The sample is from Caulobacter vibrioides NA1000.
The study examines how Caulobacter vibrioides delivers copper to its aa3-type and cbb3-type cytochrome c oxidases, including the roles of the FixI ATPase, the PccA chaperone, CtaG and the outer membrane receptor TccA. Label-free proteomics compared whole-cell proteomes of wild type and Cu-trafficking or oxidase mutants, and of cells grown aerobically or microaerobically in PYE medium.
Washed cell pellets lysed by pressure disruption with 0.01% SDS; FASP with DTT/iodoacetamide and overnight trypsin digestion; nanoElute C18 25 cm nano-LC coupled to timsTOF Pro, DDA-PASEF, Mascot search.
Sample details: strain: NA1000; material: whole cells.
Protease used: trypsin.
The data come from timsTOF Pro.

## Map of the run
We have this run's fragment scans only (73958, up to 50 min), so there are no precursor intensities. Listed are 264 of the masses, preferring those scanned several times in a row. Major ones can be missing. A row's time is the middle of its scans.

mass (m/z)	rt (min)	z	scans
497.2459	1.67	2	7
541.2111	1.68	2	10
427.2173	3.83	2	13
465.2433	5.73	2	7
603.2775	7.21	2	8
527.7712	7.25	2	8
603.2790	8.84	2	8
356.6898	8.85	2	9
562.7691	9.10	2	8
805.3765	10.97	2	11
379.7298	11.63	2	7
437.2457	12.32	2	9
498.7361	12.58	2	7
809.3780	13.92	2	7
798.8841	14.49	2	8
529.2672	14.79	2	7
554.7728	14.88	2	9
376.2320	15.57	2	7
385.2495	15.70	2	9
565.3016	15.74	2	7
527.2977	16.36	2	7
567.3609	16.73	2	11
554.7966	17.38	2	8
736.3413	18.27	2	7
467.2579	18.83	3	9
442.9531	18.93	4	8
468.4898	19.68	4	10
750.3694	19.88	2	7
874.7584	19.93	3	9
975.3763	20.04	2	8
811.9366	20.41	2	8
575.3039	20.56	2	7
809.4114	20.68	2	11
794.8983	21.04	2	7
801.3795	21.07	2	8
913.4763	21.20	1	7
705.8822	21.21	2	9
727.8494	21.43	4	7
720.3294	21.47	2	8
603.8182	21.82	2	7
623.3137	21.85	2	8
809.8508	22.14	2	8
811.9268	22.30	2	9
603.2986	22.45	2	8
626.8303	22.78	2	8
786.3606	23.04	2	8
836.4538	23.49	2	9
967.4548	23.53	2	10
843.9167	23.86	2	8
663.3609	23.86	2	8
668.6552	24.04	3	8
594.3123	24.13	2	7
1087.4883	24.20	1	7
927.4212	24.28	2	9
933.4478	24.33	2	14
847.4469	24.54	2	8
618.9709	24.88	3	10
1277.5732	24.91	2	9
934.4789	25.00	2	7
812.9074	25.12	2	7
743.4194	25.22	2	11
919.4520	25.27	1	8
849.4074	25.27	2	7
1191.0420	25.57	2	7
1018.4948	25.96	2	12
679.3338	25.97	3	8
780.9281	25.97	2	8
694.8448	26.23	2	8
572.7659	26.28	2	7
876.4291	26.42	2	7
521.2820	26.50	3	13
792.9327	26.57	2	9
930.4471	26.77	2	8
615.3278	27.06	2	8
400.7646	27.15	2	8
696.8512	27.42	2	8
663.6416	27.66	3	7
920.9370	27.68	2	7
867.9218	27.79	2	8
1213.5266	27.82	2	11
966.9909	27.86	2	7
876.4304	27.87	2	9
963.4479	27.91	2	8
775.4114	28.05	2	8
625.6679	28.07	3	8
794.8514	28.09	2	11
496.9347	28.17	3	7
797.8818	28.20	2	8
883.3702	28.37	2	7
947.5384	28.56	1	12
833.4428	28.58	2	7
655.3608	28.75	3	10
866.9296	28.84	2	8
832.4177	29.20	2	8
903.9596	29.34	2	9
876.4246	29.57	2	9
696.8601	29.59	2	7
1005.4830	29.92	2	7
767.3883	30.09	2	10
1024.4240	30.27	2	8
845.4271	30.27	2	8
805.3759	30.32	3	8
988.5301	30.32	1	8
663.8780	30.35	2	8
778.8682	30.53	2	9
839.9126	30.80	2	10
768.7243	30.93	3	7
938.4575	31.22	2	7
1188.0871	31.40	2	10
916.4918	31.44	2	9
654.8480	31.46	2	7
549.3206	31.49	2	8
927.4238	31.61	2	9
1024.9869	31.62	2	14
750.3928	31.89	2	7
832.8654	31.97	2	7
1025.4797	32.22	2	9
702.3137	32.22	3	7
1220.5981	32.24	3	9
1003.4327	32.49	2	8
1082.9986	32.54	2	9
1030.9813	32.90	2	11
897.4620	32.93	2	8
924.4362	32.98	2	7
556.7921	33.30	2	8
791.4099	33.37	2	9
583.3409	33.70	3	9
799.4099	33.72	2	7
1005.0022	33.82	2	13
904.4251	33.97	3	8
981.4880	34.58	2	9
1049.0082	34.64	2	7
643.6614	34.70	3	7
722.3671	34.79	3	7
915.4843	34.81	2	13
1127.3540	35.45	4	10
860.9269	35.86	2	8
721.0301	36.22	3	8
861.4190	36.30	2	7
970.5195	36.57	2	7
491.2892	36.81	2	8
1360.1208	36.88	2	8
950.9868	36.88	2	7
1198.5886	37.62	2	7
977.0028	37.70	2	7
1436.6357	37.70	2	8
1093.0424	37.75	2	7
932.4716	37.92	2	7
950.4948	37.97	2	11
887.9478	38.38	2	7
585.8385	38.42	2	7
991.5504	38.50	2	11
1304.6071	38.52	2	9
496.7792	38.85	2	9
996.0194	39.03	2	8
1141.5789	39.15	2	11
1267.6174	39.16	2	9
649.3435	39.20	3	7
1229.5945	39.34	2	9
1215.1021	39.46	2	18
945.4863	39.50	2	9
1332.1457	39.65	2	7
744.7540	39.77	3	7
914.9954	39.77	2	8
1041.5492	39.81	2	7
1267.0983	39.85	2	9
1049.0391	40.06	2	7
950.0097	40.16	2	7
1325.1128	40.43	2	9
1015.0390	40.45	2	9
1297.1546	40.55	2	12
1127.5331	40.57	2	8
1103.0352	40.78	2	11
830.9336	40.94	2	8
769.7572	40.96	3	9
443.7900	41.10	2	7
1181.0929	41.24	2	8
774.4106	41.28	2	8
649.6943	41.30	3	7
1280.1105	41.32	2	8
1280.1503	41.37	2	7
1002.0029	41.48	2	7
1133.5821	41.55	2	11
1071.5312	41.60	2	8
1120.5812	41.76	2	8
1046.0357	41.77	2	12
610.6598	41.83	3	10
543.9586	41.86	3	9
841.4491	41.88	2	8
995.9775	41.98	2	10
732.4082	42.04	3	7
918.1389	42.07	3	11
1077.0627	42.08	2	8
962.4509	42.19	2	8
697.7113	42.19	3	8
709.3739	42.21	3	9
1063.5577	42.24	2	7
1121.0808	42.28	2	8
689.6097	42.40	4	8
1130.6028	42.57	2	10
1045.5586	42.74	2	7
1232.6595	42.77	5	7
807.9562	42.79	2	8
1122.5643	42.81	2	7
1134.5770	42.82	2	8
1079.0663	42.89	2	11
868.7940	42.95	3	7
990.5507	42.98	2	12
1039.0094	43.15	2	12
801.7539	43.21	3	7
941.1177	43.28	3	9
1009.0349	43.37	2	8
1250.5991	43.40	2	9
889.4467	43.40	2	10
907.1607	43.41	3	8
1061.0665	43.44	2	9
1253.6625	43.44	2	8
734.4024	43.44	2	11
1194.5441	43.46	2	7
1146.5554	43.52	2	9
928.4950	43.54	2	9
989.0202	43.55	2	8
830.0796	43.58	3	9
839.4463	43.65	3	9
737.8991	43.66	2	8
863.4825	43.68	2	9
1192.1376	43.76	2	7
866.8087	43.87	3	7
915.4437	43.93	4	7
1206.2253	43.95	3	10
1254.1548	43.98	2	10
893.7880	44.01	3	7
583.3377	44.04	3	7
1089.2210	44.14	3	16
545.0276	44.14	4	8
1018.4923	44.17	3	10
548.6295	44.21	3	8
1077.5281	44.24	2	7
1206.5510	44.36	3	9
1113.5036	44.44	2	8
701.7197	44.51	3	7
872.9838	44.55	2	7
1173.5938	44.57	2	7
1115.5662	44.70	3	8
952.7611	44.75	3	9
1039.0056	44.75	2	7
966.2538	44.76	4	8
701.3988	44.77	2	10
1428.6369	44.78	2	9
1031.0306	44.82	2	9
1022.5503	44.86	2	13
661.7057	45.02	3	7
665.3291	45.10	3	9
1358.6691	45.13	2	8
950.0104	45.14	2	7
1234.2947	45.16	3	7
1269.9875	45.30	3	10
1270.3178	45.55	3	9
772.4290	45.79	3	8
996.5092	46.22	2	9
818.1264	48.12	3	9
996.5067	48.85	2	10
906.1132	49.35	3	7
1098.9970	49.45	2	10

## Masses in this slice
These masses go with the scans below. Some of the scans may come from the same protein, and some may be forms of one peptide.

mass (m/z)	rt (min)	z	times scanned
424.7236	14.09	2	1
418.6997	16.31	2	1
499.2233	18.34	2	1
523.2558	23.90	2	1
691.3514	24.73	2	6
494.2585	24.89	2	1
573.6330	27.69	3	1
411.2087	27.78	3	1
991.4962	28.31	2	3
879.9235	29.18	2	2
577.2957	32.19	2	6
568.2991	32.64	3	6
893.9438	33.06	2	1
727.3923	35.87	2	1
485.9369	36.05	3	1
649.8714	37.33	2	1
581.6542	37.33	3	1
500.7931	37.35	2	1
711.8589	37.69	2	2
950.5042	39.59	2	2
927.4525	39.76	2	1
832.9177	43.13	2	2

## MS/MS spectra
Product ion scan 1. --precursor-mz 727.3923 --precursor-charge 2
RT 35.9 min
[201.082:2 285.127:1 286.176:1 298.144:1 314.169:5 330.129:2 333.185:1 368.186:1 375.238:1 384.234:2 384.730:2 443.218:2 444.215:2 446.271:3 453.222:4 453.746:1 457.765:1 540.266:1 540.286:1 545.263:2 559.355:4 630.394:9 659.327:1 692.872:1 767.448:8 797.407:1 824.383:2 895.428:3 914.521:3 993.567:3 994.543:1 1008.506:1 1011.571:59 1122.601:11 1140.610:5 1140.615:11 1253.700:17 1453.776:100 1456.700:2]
Rank 1: AEIEPFHAIAISR
Conf.: near certain, 99%
Annotated peaks: {"y3": 375.238, "y4": 446.271, "y5": 559.355, "y6": 630.394, "y7": 767.448, "y7^2": 384.234, "y8": 914.521, "y8^2": 457.765, "y9": 1011.571, "y10": 1140.615, "y11": 1253.700, "b3": 314.169, "b4": 443.218, "b5": 540.266, "b7": 824.383, "b8": 895.428, "b9": 1008.506, "b10^2": 540.286, "y9-H2O": 993.567, "y9-NH3": 994.543, "y10-H2O": 1122.601, "a3": 286.176, "precursor": 1453.776, "int. PFHA": 453.222}

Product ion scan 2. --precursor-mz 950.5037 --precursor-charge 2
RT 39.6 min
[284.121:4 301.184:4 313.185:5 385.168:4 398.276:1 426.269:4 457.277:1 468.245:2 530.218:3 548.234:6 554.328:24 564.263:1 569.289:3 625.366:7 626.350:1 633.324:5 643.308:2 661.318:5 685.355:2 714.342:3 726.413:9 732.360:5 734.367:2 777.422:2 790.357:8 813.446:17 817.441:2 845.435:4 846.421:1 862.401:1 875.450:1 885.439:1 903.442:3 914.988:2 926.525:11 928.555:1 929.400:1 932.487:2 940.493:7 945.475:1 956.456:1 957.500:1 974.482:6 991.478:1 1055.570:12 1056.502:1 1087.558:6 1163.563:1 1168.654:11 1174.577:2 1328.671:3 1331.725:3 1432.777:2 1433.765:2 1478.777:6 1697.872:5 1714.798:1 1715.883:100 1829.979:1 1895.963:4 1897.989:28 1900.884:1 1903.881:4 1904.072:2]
Rank 1: ALPGETYLELSTAPGVGPK
Conf.: near certain, 99%
Annotated peaks: {"y3": 301.184, "y5": 457.277, "y6": 554.328, "y7": 625.366, "y8": 726.413, "y9": 813.446, "y10": 926.525, "y11": 1055.570, "y12": 1168.654, "y13": 1331.725, "y14": 1432.777, "y17": 1715.883, "y18^2": 914.988, "b5": 468.245, "b6": 569.289, "b7": 732.360, "b8": 845.435, "b9": 974.482, "b10": 1087.558, "y17-H2O": 1697.872, "b7-H2O": 714.342, "b13-H2O": 1328.671, "a8": 817.441, "int. PGE": 284.121, "int. PGET": 385.168, "int. PGETY": 548.234, "int. PGETYL": 661.318}

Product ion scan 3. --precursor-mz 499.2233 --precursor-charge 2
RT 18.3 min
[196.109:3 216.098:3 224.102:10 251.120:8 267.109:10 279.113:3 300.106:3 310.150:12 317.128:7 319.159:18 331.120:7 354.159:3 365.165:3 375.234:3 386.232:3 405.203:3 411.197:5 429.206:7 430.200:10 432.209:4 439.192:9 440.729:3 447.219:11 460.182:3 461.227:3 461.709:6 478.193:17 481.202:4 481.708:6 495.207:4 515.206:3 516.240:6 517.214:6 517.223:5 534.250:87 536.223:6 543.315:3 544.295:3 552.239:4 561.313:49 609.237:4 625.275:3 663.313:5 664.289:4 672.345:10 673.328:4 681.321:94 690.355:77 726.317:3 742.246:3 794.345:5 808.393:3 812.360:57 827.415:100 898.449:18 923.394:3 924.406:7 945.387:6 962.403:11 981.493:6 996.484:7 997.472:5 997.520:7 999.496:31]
Rank 1: GQMFSQDGK
Conf.: near certain, 99%
Annotated peaks: {"y3": 319.159, "y4": 447.219, "y5": 534.250, "y6": 681.321, "y7": 812.360, "b3": 317.128, "y4-H2O": 429.206, "y5-H2O": 516.240, "y5-NH3": 517.223, "y6-H2O": 663.313, "y6-NH3": 664.289, "y7-H2O": 794.345, "y8-NH3": 923.394, "y8-H2O^2": 461.709, "int. FSQD": 478.193}

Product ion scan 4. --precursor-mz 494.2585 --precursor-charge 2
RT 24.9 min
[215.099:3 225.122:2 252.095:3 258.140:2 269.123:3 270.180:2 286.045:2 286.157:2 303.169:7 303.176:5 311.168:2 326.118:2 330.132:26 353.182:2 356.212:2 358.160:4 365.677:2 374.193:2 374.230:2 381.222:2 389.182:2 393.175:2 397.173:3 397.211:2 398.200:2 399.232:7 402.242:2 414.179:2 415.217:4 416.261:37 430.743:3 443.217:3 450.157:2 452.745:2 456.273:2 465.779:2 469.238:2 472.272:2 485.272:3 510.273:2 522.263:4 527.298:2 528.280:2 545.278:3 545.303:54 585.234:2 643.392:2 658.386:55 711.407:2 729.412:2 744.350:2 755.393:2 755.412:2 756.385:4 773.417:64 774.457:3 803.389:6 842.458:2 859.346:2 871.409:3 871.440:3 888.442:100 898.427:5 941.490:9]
Rank 1: VDDLELQR
Conf.: near certain, 99%
Annotated peaks: {"y2": 303.176, "y3": 416.261, "y4": 545.303, "y5": 658.386, "y6": 773.417, "y7": 888.442, "b2": 215.099, "b3": 330.132, "b4": 443.217, "y3-NH3": 399.232, "y4-H2O": 527.298, "y4-NH3": 528.280, "y6-H2O": 755.412, "y6-NH3": 756.385, "y7-NH3": 871.409, "a4": 415.217, "int. DLE": 358.160}

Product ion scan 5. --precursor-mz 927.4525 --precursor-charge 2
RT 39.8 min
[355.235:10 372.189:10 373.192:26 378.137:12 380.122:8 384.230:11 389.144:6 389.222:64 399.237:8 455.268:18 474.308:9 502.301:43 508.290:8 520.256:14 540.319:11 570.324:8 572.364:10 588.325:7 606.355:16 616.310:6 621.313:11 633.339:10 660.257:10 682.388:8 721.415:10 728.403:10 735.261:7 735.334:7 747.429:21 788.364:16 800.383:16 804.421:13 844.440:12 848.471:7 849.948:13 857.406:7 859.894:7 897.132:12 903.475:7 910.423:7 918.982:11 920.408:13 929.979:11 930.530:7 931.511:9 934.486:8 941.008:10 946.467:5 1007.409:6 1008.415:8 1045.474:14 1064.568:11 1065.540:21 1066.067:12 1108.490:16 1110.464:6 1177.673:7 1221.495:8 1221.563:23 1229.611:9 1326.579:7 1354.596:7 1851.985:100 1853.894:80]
Rank 1: FLQLMLTSVC(+57.02)EM(+15.99)THK
Conf.: very likely, 90%
Annotated peaks: {"y7": 920.408, "y8": 1007.409, "y9": 1108.490, "y10": 1221.563, "b3": 389.222, "b4": 502.301, "b5": 633.339, "y13-H2O^2": 788.364, "b3-NH3": 372.189, "b5-NH3": 616.310, "b6-H2O": 728.403, "a4": 474.308, "precursor": 1853.894, "int. LQL": 355.235, "int. QLM": 373.192, "int. EM(+15.99)T": 378.137}

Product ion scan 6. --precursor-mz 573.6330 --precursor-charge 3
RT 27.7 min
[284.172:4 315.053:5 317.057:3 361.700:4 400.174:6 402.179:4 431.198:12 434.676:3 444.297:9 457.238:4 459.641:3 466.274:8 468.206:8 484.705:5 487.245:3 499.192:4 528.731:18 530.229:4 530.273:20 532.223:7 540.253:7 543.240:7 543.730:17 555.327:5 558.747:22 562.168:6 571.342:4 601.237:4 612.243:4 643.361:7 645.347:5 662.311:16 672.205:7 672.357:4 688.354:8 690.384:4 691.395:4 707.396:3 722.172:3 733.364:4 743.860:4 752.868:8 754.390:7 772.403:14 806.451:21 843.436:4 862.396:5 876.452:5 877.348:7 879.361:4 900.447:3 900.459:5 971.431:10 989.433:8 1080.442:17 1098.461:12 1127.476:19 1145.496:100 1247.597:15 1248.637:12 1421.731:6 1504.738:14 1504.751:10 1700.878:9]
Rank 1: TIEKFEAGAEIVM(+15.99)HK
Conf.: near certain, 99%
Annotated peaks: {"y2": 284.172, "y4": 530.273, "y5": 643.361, "y6": 772.403, "y7": 843.436, "y8": 900.459, "y11": 1247.597, "y12^2": 688.354, "y13": 1504.751, "y13^2": 752.868, "b8": 876.452, "y4-CH4SO": 466.274, "y6-H2O": 754.390, "y13-H2O^2": 743.860}

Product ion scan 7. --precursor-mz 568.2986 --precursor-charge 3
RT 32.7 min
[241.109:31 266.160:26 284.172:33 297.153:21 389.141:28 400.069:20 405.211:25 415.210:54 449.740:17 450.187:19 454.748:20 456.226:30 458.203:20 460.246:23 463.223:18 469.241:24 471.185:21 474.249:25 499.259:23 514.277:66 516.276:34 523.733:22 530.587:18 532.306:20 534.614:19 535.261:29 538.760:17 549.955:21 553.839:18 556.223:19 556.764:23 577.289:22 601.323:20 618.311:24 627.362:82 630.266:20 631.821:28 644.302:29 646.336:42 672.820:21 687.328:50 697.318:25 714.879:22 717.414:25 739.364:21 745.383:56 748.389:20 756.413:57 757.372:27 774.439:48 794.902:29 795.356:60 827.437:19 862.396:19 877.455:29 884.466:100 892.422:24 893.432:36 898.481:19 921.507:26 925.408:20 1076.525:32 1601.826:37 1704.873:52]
Against scan 6, this peptide measures about 16.00 Da lighter. Shared peaks include scan 6's y2. Shifted by that mass: that scan's y4 to 514.277, y5 to 627.362, y6 to 756.413, y7 to 827.437, y8 to 884.466.
Rank 1: TIEKFEAGAEIVMHK
Conf.: near certain, 99%
Annotated peaks: {"y2": 284.172, "y3": 415.210, "y4": 514.277, "y5": 627.362, "y6": 756.413, "y7": 827.437, "y8": 884.466, "y14": 1601.826, "y14^3": 534.614, "b6": 748.389, "b9^2": 474.249, "b10": 1076.525, "b10^2": 538.760, "y2-H2O": 266.160, "y9-H2O^2": 469.241, "b5-H2O": 601.323, "int. EKF": 405.211}

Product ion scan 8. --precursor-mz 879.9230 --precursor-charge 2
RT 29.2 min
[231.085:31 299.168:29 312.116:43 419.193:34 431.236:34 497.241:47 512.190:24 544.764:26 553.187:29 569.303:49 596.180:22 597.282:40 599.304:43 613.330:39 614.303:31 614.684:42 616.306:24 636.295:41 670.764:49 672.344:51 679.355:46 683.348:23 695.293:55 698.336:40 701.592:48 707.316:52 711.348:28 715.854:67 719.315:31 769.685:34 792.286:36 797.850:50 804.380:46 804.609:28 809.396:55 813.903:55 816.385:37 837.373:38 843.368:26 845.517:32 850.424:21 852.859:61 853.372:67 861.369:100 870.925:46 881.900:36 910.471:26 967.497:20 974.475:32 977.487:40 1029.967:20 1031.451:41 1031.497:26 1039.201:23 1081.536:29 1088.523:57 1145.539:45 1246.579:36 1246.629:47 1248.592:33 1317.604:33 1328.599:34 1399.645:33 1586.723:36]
Rank 1: DNVIATGGGPGLM(+15.99)EAANR
Conf.: near certain, 99%
Annotated peaks: {"y4": 431.236, "y6": 707.316, "y9": 974.475, "y10": 1031.497, "y11": 1088.523, "y11^2": 544.764, "y12": 1145.539, "y13": 1246.579, "y14": 1317.604, "y15^2": 715.854, "b6": 614.303, "b14": 1328.599, "b15": 1399.645, "y9-CH4SO": 910.471, "y10-CH4SO": 967.497, "y12-CH4SO": 1081.536, "y17-NH3^2": 813.903, "b3-NH3": 312.116, "b6-NH3": 597.282, "precursor-H2O^2": 870.925}

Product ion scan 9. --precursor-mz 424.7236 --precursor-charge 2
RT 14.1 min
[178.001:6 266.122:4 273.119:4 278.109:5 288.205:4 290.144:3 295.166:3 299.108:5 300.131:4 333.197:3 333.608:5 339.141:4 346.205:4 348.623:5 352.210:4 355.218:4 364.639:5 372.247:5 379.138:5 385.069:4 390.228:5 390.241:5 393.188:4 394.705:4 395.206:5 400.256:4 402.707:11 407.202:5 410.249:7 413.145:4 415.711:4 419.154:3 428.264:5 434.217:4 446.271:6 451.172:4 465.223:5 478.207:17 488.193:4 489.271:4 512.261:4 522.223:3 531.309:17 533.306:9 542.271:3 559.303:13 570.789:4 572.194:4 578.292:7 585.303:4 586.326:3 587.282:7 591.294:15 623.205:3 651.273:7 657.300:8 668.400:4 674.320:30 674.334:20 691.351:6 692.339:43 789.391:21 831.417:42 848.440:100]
Rank 1: RTIGMDR
Conf.: near certain, 99%
Annotated peaks: {"y2": 290.144, "y4": 478.207, "y5": 591.294, "y6": 692.339, "b4": 428.264, "b5": 559.303, "b6": 674.334, "y2-NH3": 273.119, "b4-H2O": 410.249, "b5-NH3": 542.271, "b6-NH3": 657.300, "a5": 531.309, "precursor-H2O^2": 415.711, "precursor": 848.440}

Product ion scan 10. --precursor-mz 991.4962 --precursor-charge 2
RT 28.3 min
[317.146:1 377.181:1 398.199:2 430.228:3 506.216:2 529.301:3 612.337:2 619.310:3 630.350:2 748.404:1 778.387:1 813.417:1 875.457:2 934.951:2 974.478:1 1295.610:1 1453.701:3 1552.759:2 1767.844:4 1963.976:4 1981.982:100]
Rank 1: ITSGAVTGGFSEQKLESDR
Conf.: near certain, 99%
Annotated peaks: {"y3": 377.181, "y4": 506.216, "y5": 619.310, "y7": 875.457, "y11": 1295.610, "y13": 1453.701, "y14": 1552.759, "y17": 1767.844, "y18^2": 934.951, "b5": 430.228, "b6": 529.301, "b7": 630.350, "b7-H2O": 612.337, "precursor": 1981.982, "int. TSGA": 317.146}

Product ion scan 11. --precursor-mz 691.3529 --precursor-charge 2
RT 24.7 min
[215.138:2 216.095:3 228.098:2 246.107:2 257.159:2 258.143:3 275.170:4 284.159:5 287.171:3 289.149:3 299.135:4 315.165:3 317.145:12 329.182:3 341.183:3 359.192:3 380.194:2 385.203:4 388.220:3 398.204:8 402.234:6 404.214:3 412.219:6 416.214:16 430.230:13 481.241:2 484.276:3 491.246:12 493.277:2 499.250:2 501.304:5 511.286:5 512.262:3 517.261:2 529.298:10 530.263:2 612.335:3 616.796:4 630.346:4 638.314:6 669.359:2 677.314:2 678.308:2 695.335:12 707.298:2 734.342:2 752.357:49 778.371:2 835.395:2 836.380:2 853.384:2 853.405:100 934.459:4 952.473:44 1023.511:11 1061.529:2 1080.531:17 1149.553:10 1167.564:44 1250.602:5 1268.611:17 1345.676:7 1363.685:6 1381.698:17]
Against scan 10, the neutral mass is about 600.29 Da lighter. Shared peaks include that scan's b5, b6 and b7. Moved by the same mass: that scan's y7 to 275.170 (y2 here), y11 to 695.335 (y6 here), y13 to 853.405 (y8 here), y14 to 952.473 (y9 here), y17 to 1167.564 (y12 here).
Rank 1: ITSGAVTGGFSEQK
Conf.: near certain, 99%
Annotated peaks: {"y2": 275.170, "y3": 404.214, "y4": 491.246, "y5": 638.314, "y6": 695.335, "y7": 752.357, "y8": 853.405, "y9": 952.473, "y10": 1023.511, "y10^2": 512.262, "y11": 1080.531, "y12": 1167.564, "y13": 1268.611, "b2": 215.138, "b4": 359.192, "b5": 430.230, "b6": 529.298, "b7": 630.346, "y2-H2O": 257.159, "y2-NH3": 258.143, "y6-NH3": 678.308, "y7-H2O": 734.342, "y8-H2O": 835.395, "y8-NH3": 836.380, "y9-H2O": 934.459, "y12-H2O": 1149.553, "y13-H2O": 1250.602, "b3-H2O": 284.159, "b4-H2O": 341.183, "b5-H2O": 412.219, "b6-H2O": 511.286, "b7-H2O": 612.335, "b8-H2O": 669.359, "a5": 402.234, "a6": 501.304, "precursor": 1381.698, "int. TSG-H2O": 228.098, "int. TSG": 246.107, "int. SGAV": 315.165, "int. TSGA": 317.145, "int. GAVT": 329.182}

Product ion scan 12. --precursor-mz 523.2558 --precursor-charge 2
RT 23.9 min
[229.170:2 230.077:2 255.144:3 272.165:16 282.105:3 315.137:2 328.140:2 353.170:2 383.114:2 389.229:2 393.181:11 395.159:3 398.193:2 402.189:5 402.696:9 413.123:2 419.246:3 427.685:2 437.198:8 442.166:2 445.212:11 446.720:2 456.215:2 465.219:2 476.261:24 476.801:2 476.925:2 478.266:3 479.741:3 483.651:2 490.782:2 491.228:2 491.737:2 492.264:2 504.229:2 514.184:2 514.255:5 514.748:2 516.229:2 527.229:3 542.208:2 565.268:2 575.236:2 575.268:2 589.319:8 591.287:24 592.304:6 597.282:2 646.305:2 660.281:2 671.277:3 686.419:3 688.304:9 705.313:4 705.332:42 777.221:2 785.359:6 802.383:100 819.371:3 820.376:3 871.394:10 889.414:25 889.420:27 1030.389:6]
Rank 1: GVSPNDGFPR
Conf.: near certain, 99%
Annotated peaks: {"y4": 476.261, "y5": 591.287, "y6": 705.332, "y6^2": 353.170, "y7": 802.383, "y8": 889.414, "y8^2": 445.212, "b9": 871.394, "y2-NH3": 255.144, "y6-NH3": 688.304, "y7-NH3": 785.359, "y7-NH3^2": 393.181, "precursor-H2O^2": 514.255, "precursor-NH3^2": 514.748, "int. ND": 230.077}

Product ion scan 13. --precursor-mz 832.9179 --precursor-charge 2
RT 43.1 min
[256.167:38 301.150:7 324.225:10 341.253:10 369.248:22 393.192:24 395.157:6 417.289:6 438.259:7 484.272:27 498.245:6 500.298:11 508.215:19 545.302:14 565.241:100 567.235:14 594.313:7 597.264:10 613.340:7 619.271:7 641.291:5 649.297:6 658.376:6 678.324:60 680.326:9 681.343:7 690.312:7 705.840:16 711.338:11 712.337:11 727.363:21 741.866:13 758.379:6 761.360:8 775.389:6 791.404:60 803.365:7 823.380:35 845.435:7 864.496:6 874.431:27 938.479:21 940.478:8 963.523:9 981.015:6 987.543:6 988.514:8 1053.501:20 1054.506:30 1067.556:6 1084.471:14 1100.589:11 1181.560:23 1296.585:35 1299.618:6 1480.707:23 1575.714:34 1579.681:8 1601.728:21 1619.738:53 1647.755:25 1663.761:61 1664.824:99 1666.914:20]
Rank 1: LAALDQDFLLGDSMR
Conf.: near certain, 99%
Annotated peaks: {"y3": 393.192, "y4": 508.215, "y5": 565.241, "y6": 678.324, "y7": 791.404, "y8": 938.479, "y9": 1053.501, "y10": 1181.560, "y11": 1296.585, "y13": 1480.707, "b3": 256.167, "b4": 369.248, "b5": 484.272, "b7": 727.363, "b8": 874.431, "b10": 1100.589, "b6-H2O": 594.313, "a4": 341.253, "precursor": 1664.824}

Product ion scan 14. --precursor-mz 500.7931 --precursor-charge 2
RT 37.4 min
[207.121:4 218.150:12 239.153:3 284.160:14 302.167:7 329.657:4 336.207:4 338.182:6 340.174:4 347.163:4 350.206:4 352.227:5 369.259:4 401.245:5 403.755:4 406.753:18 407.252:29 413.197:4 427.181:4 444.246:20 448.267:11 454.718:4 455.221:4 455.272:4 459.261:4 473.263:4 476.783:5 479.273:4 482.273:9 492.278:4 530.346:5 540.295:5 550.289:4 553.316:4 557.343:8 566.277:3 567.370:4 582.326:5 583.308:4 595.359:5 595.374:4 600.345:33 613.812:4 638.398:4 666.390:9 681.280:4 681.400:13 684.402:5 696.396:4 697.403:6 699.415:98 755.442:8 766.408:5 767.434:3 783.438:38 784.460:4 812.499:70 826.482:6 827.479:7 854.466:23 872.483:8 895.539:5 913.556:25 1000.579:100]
Rank 1: STIVRPEAK
Conf.: near certain, 99%
Annotated peaks: {"y2": 218.150, "y4": 444.246, "y5": 600.345, "y6": 699.415, "y6^2": 350.206, "y7": 812.499, "y7^2": 406.753, "y8": 913.556, "b3": 302.167, "b4": 401.245, "b5": 557.343, "b7": 783.438, "b8": 854.466, "y5-H2O": 582.326, "y6-H2O": 681.400, "y8-H2O": 895.539, "y8-H2O^2": 448.267, "b3-H2O": 284.160, "b7-NH3": 766.408, "a7": 755.442, "a8": 826.482, "precursor-NH3^2": 492.278, "precursor": 1000.579, "int. IVR": 369.259, "int. VRPE": 482.273}

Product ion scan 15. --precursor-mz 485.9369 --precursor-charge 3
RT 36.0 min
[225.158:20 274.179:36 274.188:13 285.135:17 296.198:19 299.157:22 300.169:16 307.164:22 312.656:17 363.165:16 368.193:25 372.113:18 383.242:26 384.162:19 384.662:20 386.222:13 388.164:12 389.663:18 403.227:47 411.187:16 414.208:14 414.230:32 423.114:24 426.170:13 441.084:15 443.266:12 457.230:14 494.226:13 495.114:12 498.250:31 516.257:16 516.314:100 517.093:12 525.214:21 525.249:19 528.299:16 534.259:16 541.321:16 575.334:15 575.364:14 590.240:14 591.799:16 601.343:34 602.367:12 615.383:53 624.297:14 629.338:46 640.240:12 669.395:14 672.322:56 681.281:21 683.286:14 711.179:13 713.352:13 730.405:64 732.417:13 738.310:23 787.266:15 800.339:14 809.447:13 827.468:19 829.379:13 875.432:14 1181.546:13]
Rank 1: LKGSGWPDVIEVR
Conf.: near certain, 99%
Annotated peaks: {"y2": 274.188, "y3": 403.227, "y4": 516.314, "y5": 615.383, "y6": 730.405, "y7": 827.468, "y7^2": 414.230, "b5": 443.266, "b6": 629.338, "y7-H2O": 809.447, "b2-NH3": 225.158, "a6": 601.343, "int. GSGW": 388.164, "int. DVIE": 457.230}

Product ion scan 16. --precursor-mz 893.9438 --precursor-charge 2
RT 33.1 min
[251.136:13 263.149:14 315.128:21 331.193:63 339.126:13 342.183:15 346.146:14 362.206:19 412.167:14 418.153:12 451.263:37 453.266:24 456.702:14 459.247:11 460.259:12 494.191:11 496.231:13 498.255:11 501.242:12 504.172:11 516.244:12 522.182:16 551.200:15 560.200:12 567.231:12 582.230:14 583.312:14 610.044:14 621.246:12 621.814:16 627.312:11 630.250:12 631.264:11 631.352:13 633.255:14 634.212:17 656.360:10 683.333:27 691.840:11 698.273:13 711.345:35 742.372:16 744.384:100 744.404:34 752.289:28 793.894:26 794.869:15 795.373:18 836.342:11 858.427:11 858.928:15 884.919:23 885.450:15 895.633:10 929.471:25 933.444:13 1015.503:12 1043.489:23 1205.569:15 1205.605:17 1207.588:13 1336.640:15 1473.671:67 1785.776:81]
Rank 1: SIIHMEFGQPSTGAPSK
Conf.: near certain, 99%
Annotated peaks: {"y3": 331.193, "y5": 459.247, "y8": 744.384, "y10": 929.471, "y12": 1205.569, "y13": 1336.640, "y14": 1473.671, "y15^2": 793.894, "b4": 451.263, "b6": 711.345, "b7": 858.427, "b9": 1043.489, "a9": 1015.503, "precursor-H2O^2": 884.919}
Probable co-eluting peptide: YGDADVMVAGGAEAAVC(+57.02)K, charge 2, m/z 892.40; its peaks: b5 522.182, b6 621.246, b7 752.289, y10 933.444

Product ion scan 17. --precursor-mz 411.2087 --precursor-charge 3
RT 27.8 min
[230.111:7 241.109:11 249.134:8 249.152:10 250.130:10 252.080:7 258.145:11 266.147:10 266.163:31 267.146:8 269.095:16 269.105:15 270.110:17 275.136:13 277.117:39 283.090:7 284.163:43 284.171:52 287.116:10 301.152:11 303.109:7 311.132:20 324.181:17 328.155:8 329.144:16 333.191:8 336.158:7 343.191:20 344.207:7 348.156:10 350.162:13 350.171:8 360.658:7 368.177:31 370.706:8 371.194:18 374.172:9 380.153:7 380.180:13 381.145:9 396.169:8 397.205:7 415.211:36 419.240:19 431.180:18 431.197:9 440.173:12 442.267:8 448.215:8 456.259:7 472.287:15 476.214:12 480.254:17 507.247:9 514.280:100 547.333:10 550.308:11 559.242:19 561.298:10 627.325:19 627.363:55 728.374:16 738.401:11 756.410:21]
Compared with scan 7, the neutral mass is about 471.27 Da lighter. The peaks in common include that scan's y2, y3, y4, y5 and y6. Moved by the same mass: scan 7's b6 to 277.117 (b2 here).
Rank 1: FEAGAEIVMHK
Conf.: near certain, 99%
Annotated peaks: {"y2": 284.171, "y3": 415.211, "y4": 514.280, "y5": 627.363, "y6": 756.410, "b2": 277.117, "b3": 348.156, "b5": 476.214, "y2-H2O": 266.163, "y2-NH3": 267.146, "y4-NH3^2": 249.134, "y6-H2O": 738.401, "int. EAGA": 329.144, "int. VMH": 368.177, "int. GAEI": 371.194}

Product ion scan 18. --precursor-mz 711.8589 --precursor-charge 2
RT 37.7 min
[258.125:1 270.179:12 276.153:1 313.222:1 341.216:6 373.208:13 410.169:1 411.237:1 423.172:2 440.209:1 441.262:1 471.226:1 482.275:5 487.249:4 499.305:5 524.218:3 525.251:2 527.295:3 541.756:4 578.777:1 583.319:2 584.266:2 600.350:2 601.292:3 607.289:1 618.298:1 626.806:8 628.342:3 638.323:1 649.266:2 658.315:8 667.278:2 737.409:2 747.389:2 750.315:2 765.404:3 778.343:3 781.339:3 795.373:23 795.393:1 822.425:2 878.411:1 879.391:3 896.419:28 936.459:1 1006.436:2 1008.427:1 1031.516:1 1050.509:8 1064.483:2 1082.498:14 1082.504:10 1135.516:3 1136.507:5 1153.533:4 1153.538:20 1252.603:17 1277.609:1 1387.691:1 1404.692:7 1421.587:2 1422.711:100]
Rank 1: no peptide assigned

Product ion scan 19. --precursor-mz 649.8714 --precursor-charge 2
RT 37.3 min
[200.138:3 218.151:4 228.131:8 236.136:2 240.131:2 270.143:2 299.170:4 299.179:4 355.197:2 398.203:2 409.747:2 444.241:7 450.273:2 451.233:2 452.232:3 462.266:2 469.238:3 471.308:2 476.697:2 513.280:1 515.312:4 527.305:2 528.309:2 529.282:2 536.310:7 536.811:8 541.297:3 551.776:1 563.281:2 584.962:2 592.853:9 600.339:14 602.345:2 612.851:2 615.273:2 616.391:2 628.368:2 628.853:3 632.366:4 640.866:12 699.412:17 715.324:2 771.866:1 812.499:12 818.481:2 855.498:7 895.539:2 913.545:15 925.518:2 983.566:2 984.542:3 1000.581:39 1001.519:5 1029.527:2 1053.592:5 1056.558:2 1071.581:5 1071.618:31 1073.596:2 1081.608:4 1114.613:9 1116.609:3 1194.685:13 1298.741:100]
Relative to scan 14, this peptide measures about 298.16 Da heavier. The peaks in common include that scan's y2, y4, y7 and y8. Shifted by that mass: scan 14's b4 to 699.412 (b7 here), b5 to 855.498 (b8 here), b7 to 1081.608 (b10 here).
Rank 1: NLASTIVRPEAK
Conf.: near certain, 99%
Annotated peaks: {"y2": 218.151, "y4": 444.241, "y7": 812.499, "y8": 913.545, "y9": 1000.581, "y10": 1071.618, "y10^2": 536.310, "y11^2": 592.853, "b2": 228.131, "b3": 299.170, "b6": 600.339, "b7": 699.412, "b8": 855.498, "b10": 1081.608, "b10^2": 541.297, "y8-H2O": 895.539, "y9-NH3": 983.566, "y10-H2O": 1053.592, "y10-H2O^2": 527.305, "b5-H2O": 469.238, "a2": 200.138, "precursor-H2O^2": 640.866, "precursor": 1298.741, "y10^2+i": 536.811}

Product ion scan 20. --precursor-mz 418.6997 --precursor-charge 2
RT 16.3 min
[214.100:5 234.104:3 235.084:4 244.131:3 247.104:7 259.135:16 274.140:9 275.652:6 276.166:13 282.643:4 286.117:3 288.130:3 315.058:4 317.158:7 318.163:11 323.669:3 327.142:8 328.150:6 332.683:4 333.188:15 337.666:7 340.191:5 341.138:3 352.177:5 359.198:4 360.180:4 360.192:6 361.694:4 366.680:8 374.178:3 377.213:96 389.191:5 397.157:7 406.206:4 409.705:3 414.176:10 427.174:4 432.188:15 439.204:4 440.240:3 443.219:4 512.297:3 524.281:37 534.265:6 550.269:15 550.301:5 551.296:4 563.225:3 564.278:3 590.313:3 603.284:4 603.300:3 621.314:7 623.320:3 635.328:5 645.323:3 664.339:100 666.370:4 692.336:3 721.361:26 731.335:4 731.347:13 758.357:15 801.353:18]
Rank 1: DGGT(-18.01)FTTR
Conf.: very likely, 90%
Annotated peaks: {"y2": 276.166, "y3": 377.213, "y4": 524.281, "y6": 664.339, "y7": 721.361, "y6-H2O^2": 323.669, "y7-H2O^2": 352.177}

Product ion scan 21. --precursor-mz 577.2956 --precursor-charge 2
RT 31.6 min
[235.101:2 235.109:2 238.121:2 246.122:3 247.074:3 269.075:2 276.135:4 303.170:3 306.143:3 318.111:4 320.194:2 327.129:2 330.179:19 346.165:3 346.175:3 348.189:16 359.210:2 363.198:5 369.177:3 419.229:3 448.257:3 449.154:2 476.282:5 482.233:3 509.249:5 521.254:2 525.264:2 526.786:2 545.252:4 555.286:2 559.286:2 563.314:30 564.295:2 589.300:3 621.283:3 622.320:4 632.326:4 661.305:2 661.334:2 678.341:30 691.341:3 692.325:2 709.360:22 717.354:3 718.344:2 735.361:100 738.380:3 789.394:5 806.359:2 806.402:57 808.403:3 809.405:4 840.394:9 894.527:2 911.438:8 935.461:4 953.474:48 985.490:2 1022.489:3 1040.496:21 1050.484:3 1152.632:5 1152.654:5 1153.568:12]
Rank 1: ISFAGN(+0.98)SLTSR
Conf.: near certain, 98%
Annotated peaks: {"y3": 363.198, "y4": 476.282, "y5": 563.314, "y6": 678.341, "y7": 735.361, "y8": 806.402, "y9": 953.474, "y10": 1040.496, "b3": 348.189, "b4": 419.229, "y3-NH3": 346.175, "y6-NH3": 661.305, "y7-H2O": 717.354, "y7-NH3": 718.344, "y9-H2O": 935.461, "y10-H2O": 1022.489, "b3-H2O": 330.179, "a3": 320.194, "int. SF": 235.109, "int. FAG": 276.135, "int. SFA": 306.143}

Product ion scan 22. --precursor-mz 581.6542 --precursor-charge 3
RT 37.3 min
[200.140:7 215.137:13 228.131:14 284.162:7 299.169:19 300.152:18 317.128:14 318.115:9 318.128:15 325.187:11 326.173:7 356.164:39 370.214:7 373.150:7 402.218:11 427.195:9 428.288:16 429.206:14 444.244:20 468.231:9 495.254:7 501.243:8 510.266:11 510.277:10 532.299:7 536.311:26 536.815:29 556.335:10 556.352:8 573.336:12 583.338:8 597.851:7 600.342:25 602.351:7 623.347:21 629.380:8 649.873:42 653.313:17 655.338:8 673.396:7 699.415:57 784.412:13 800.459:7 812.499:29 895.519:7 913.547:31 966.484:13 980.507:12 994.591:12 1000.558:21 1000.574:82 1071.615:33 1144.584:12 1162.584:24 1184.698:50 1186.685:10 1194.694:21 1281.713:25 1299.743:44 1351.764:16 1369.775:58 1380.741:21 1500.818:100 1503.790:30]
Compared with scan 19, the neutral mass is about 444.21 Da heavier. Recurring here: that scan's y4, y7, y8, y9, y10 and y10^2.
Rank 1: EIMANLASTIVRPEAK
Conf.: near certain, 99%
Annotated peaks: {"y4": 444.244, "y5": 600.342, "y6": 699.415, "y7": 812.499, "y8": 913.547, "y9": 1000.574, "y10": 1071.615, "y10^2": 536.311, "y11": 1184.698, "y12^2": 649.873, "y13": 1369.775, "y14": 1500.818, "y2-H2O": 200.140, "y13-H2O": 1351.764, "b3-H2O": 356.164, "b4-H2O": 427.195, "b12-H2O": 1281.713, "a2": 215.137, "int. ANL": 299.169, "int. MAN": 317.128, "y10^2+i": 536.815}

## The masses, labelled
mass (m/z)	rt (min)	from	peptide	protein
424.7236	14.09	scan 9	RTIGMDR	ligA
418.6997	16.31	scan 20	DGGT(-18.01)FTTR	Acyl-CoA thioesterase 2 (A0A0H3CDZ4)
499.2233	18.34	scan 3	GQMFSQDGK	Acyl-CoA thioesterase 2 (A0A0H3CDZ4)
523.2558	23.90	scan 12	GVSPNDGFPR	Acyl-CoA thioesterase 2 (A0A0H3CDZ4)
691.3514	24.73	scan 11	ITSGAVTGGFSEQK	DUF4136 domain-containing protein (A0A0H3C597)
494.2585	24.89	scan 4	VDDLELQR	ligA
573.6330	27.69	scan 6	TIEKFEAGAEIVM(+15.99)HK	DUF4136 domain-containing protein (A0A0H3C597)
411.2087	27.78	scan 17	FEAGAEIVMHK	DUF4136 domain-containing protein (A0A0H3C597)
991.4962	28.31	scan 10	ITSGAVTGGFSEQKLESDR	DUF4136 domain-containing protein (A0A0H3C597)
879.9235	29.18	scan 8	DNVIATGGGPGLM(+15.99)EAANR	Cytokinin riboside 5'-monophosphate phosphoribohydrolase (A0A0H3C6P1)
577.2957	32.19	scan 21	ISFAGN(+0.98)SLTSR	DUF4136 domain-containing protein (A0A0H3C597)
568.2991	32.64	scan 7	TIEKFEAGAEIVMHK	DUF4136 domain-containing protein (A0A0H3C597)
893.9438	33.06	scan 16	SIIHMEFGQPSTGAPSK	Aminotransferase (A0A0H3CCD5)
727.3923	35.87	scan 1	AEIEPFHAIAISR	Aminotransferase (A0A0H3CCD5)
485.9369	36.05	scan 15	LKGSGWPDVIEVR	ligA
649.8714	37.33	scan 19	NLASTIVRPEAK	DUF4136 domain-containing protein (A0A0H3C597)
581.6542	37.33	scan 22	EIMANLASTIVRPEAK	DUF4136 domain-containing protein (A0A0H3C597)
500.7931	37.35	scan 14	STIVRPEAK	DUF4136 domain-containing protein (A0A0H3C597)
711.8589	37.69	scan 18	no label	-
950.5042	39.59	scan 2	ALPGETYLELSTAPGVGPK	ligA
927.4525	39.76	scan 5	FLQLMLTSVC(+57.02)EM(+15.99)THK	hetN
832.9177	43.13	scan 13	LAALDQDFLLGDSMR	Cytokinin riboside 5'-monophosphate phosphoribohydrolase (A0A0H3C6P1)

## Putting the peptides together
- Scans 1 and 16: 2 peptides of Aminotransferase (CCNA_02539, A0A0H3CCD5). These scans cover residues 3-15 and 26-42 of its 381 residues.
- Scans 2, 4, 9 and 15: 4 peptides of DNA ligase (ligA, B8H5Y7). These scans cover residues 171-183, 303-310, 528-534 and 572-590 of its 783 residues.
- Scans 3, 12 and 20: 3 peptides of Acyl-CoA thioesterase 2 (CCNA_03764, A0A0H3CDZ4). These scans cover residues 23-32, 81-88 and 261-269 of its 284 residues.
- Scans 6, 7, 10, 11, 14, 17, 19, 21 and 22: 8 peptides of DUF4136 domain-containing protein (CCNA_00124, A0A0H3C597). These scans cover residues 31-49, 52-62, 151-165 and 180-195 of its 195 residues.
- Scans 8 and 13: 2 peptides of Cytokinin riboside 5'-monophosphate phosphoribohydrolase (CCNA_00853, A0A0H3C6P1). These scans cover residues 18-32 and 102-119 of its 255 residues.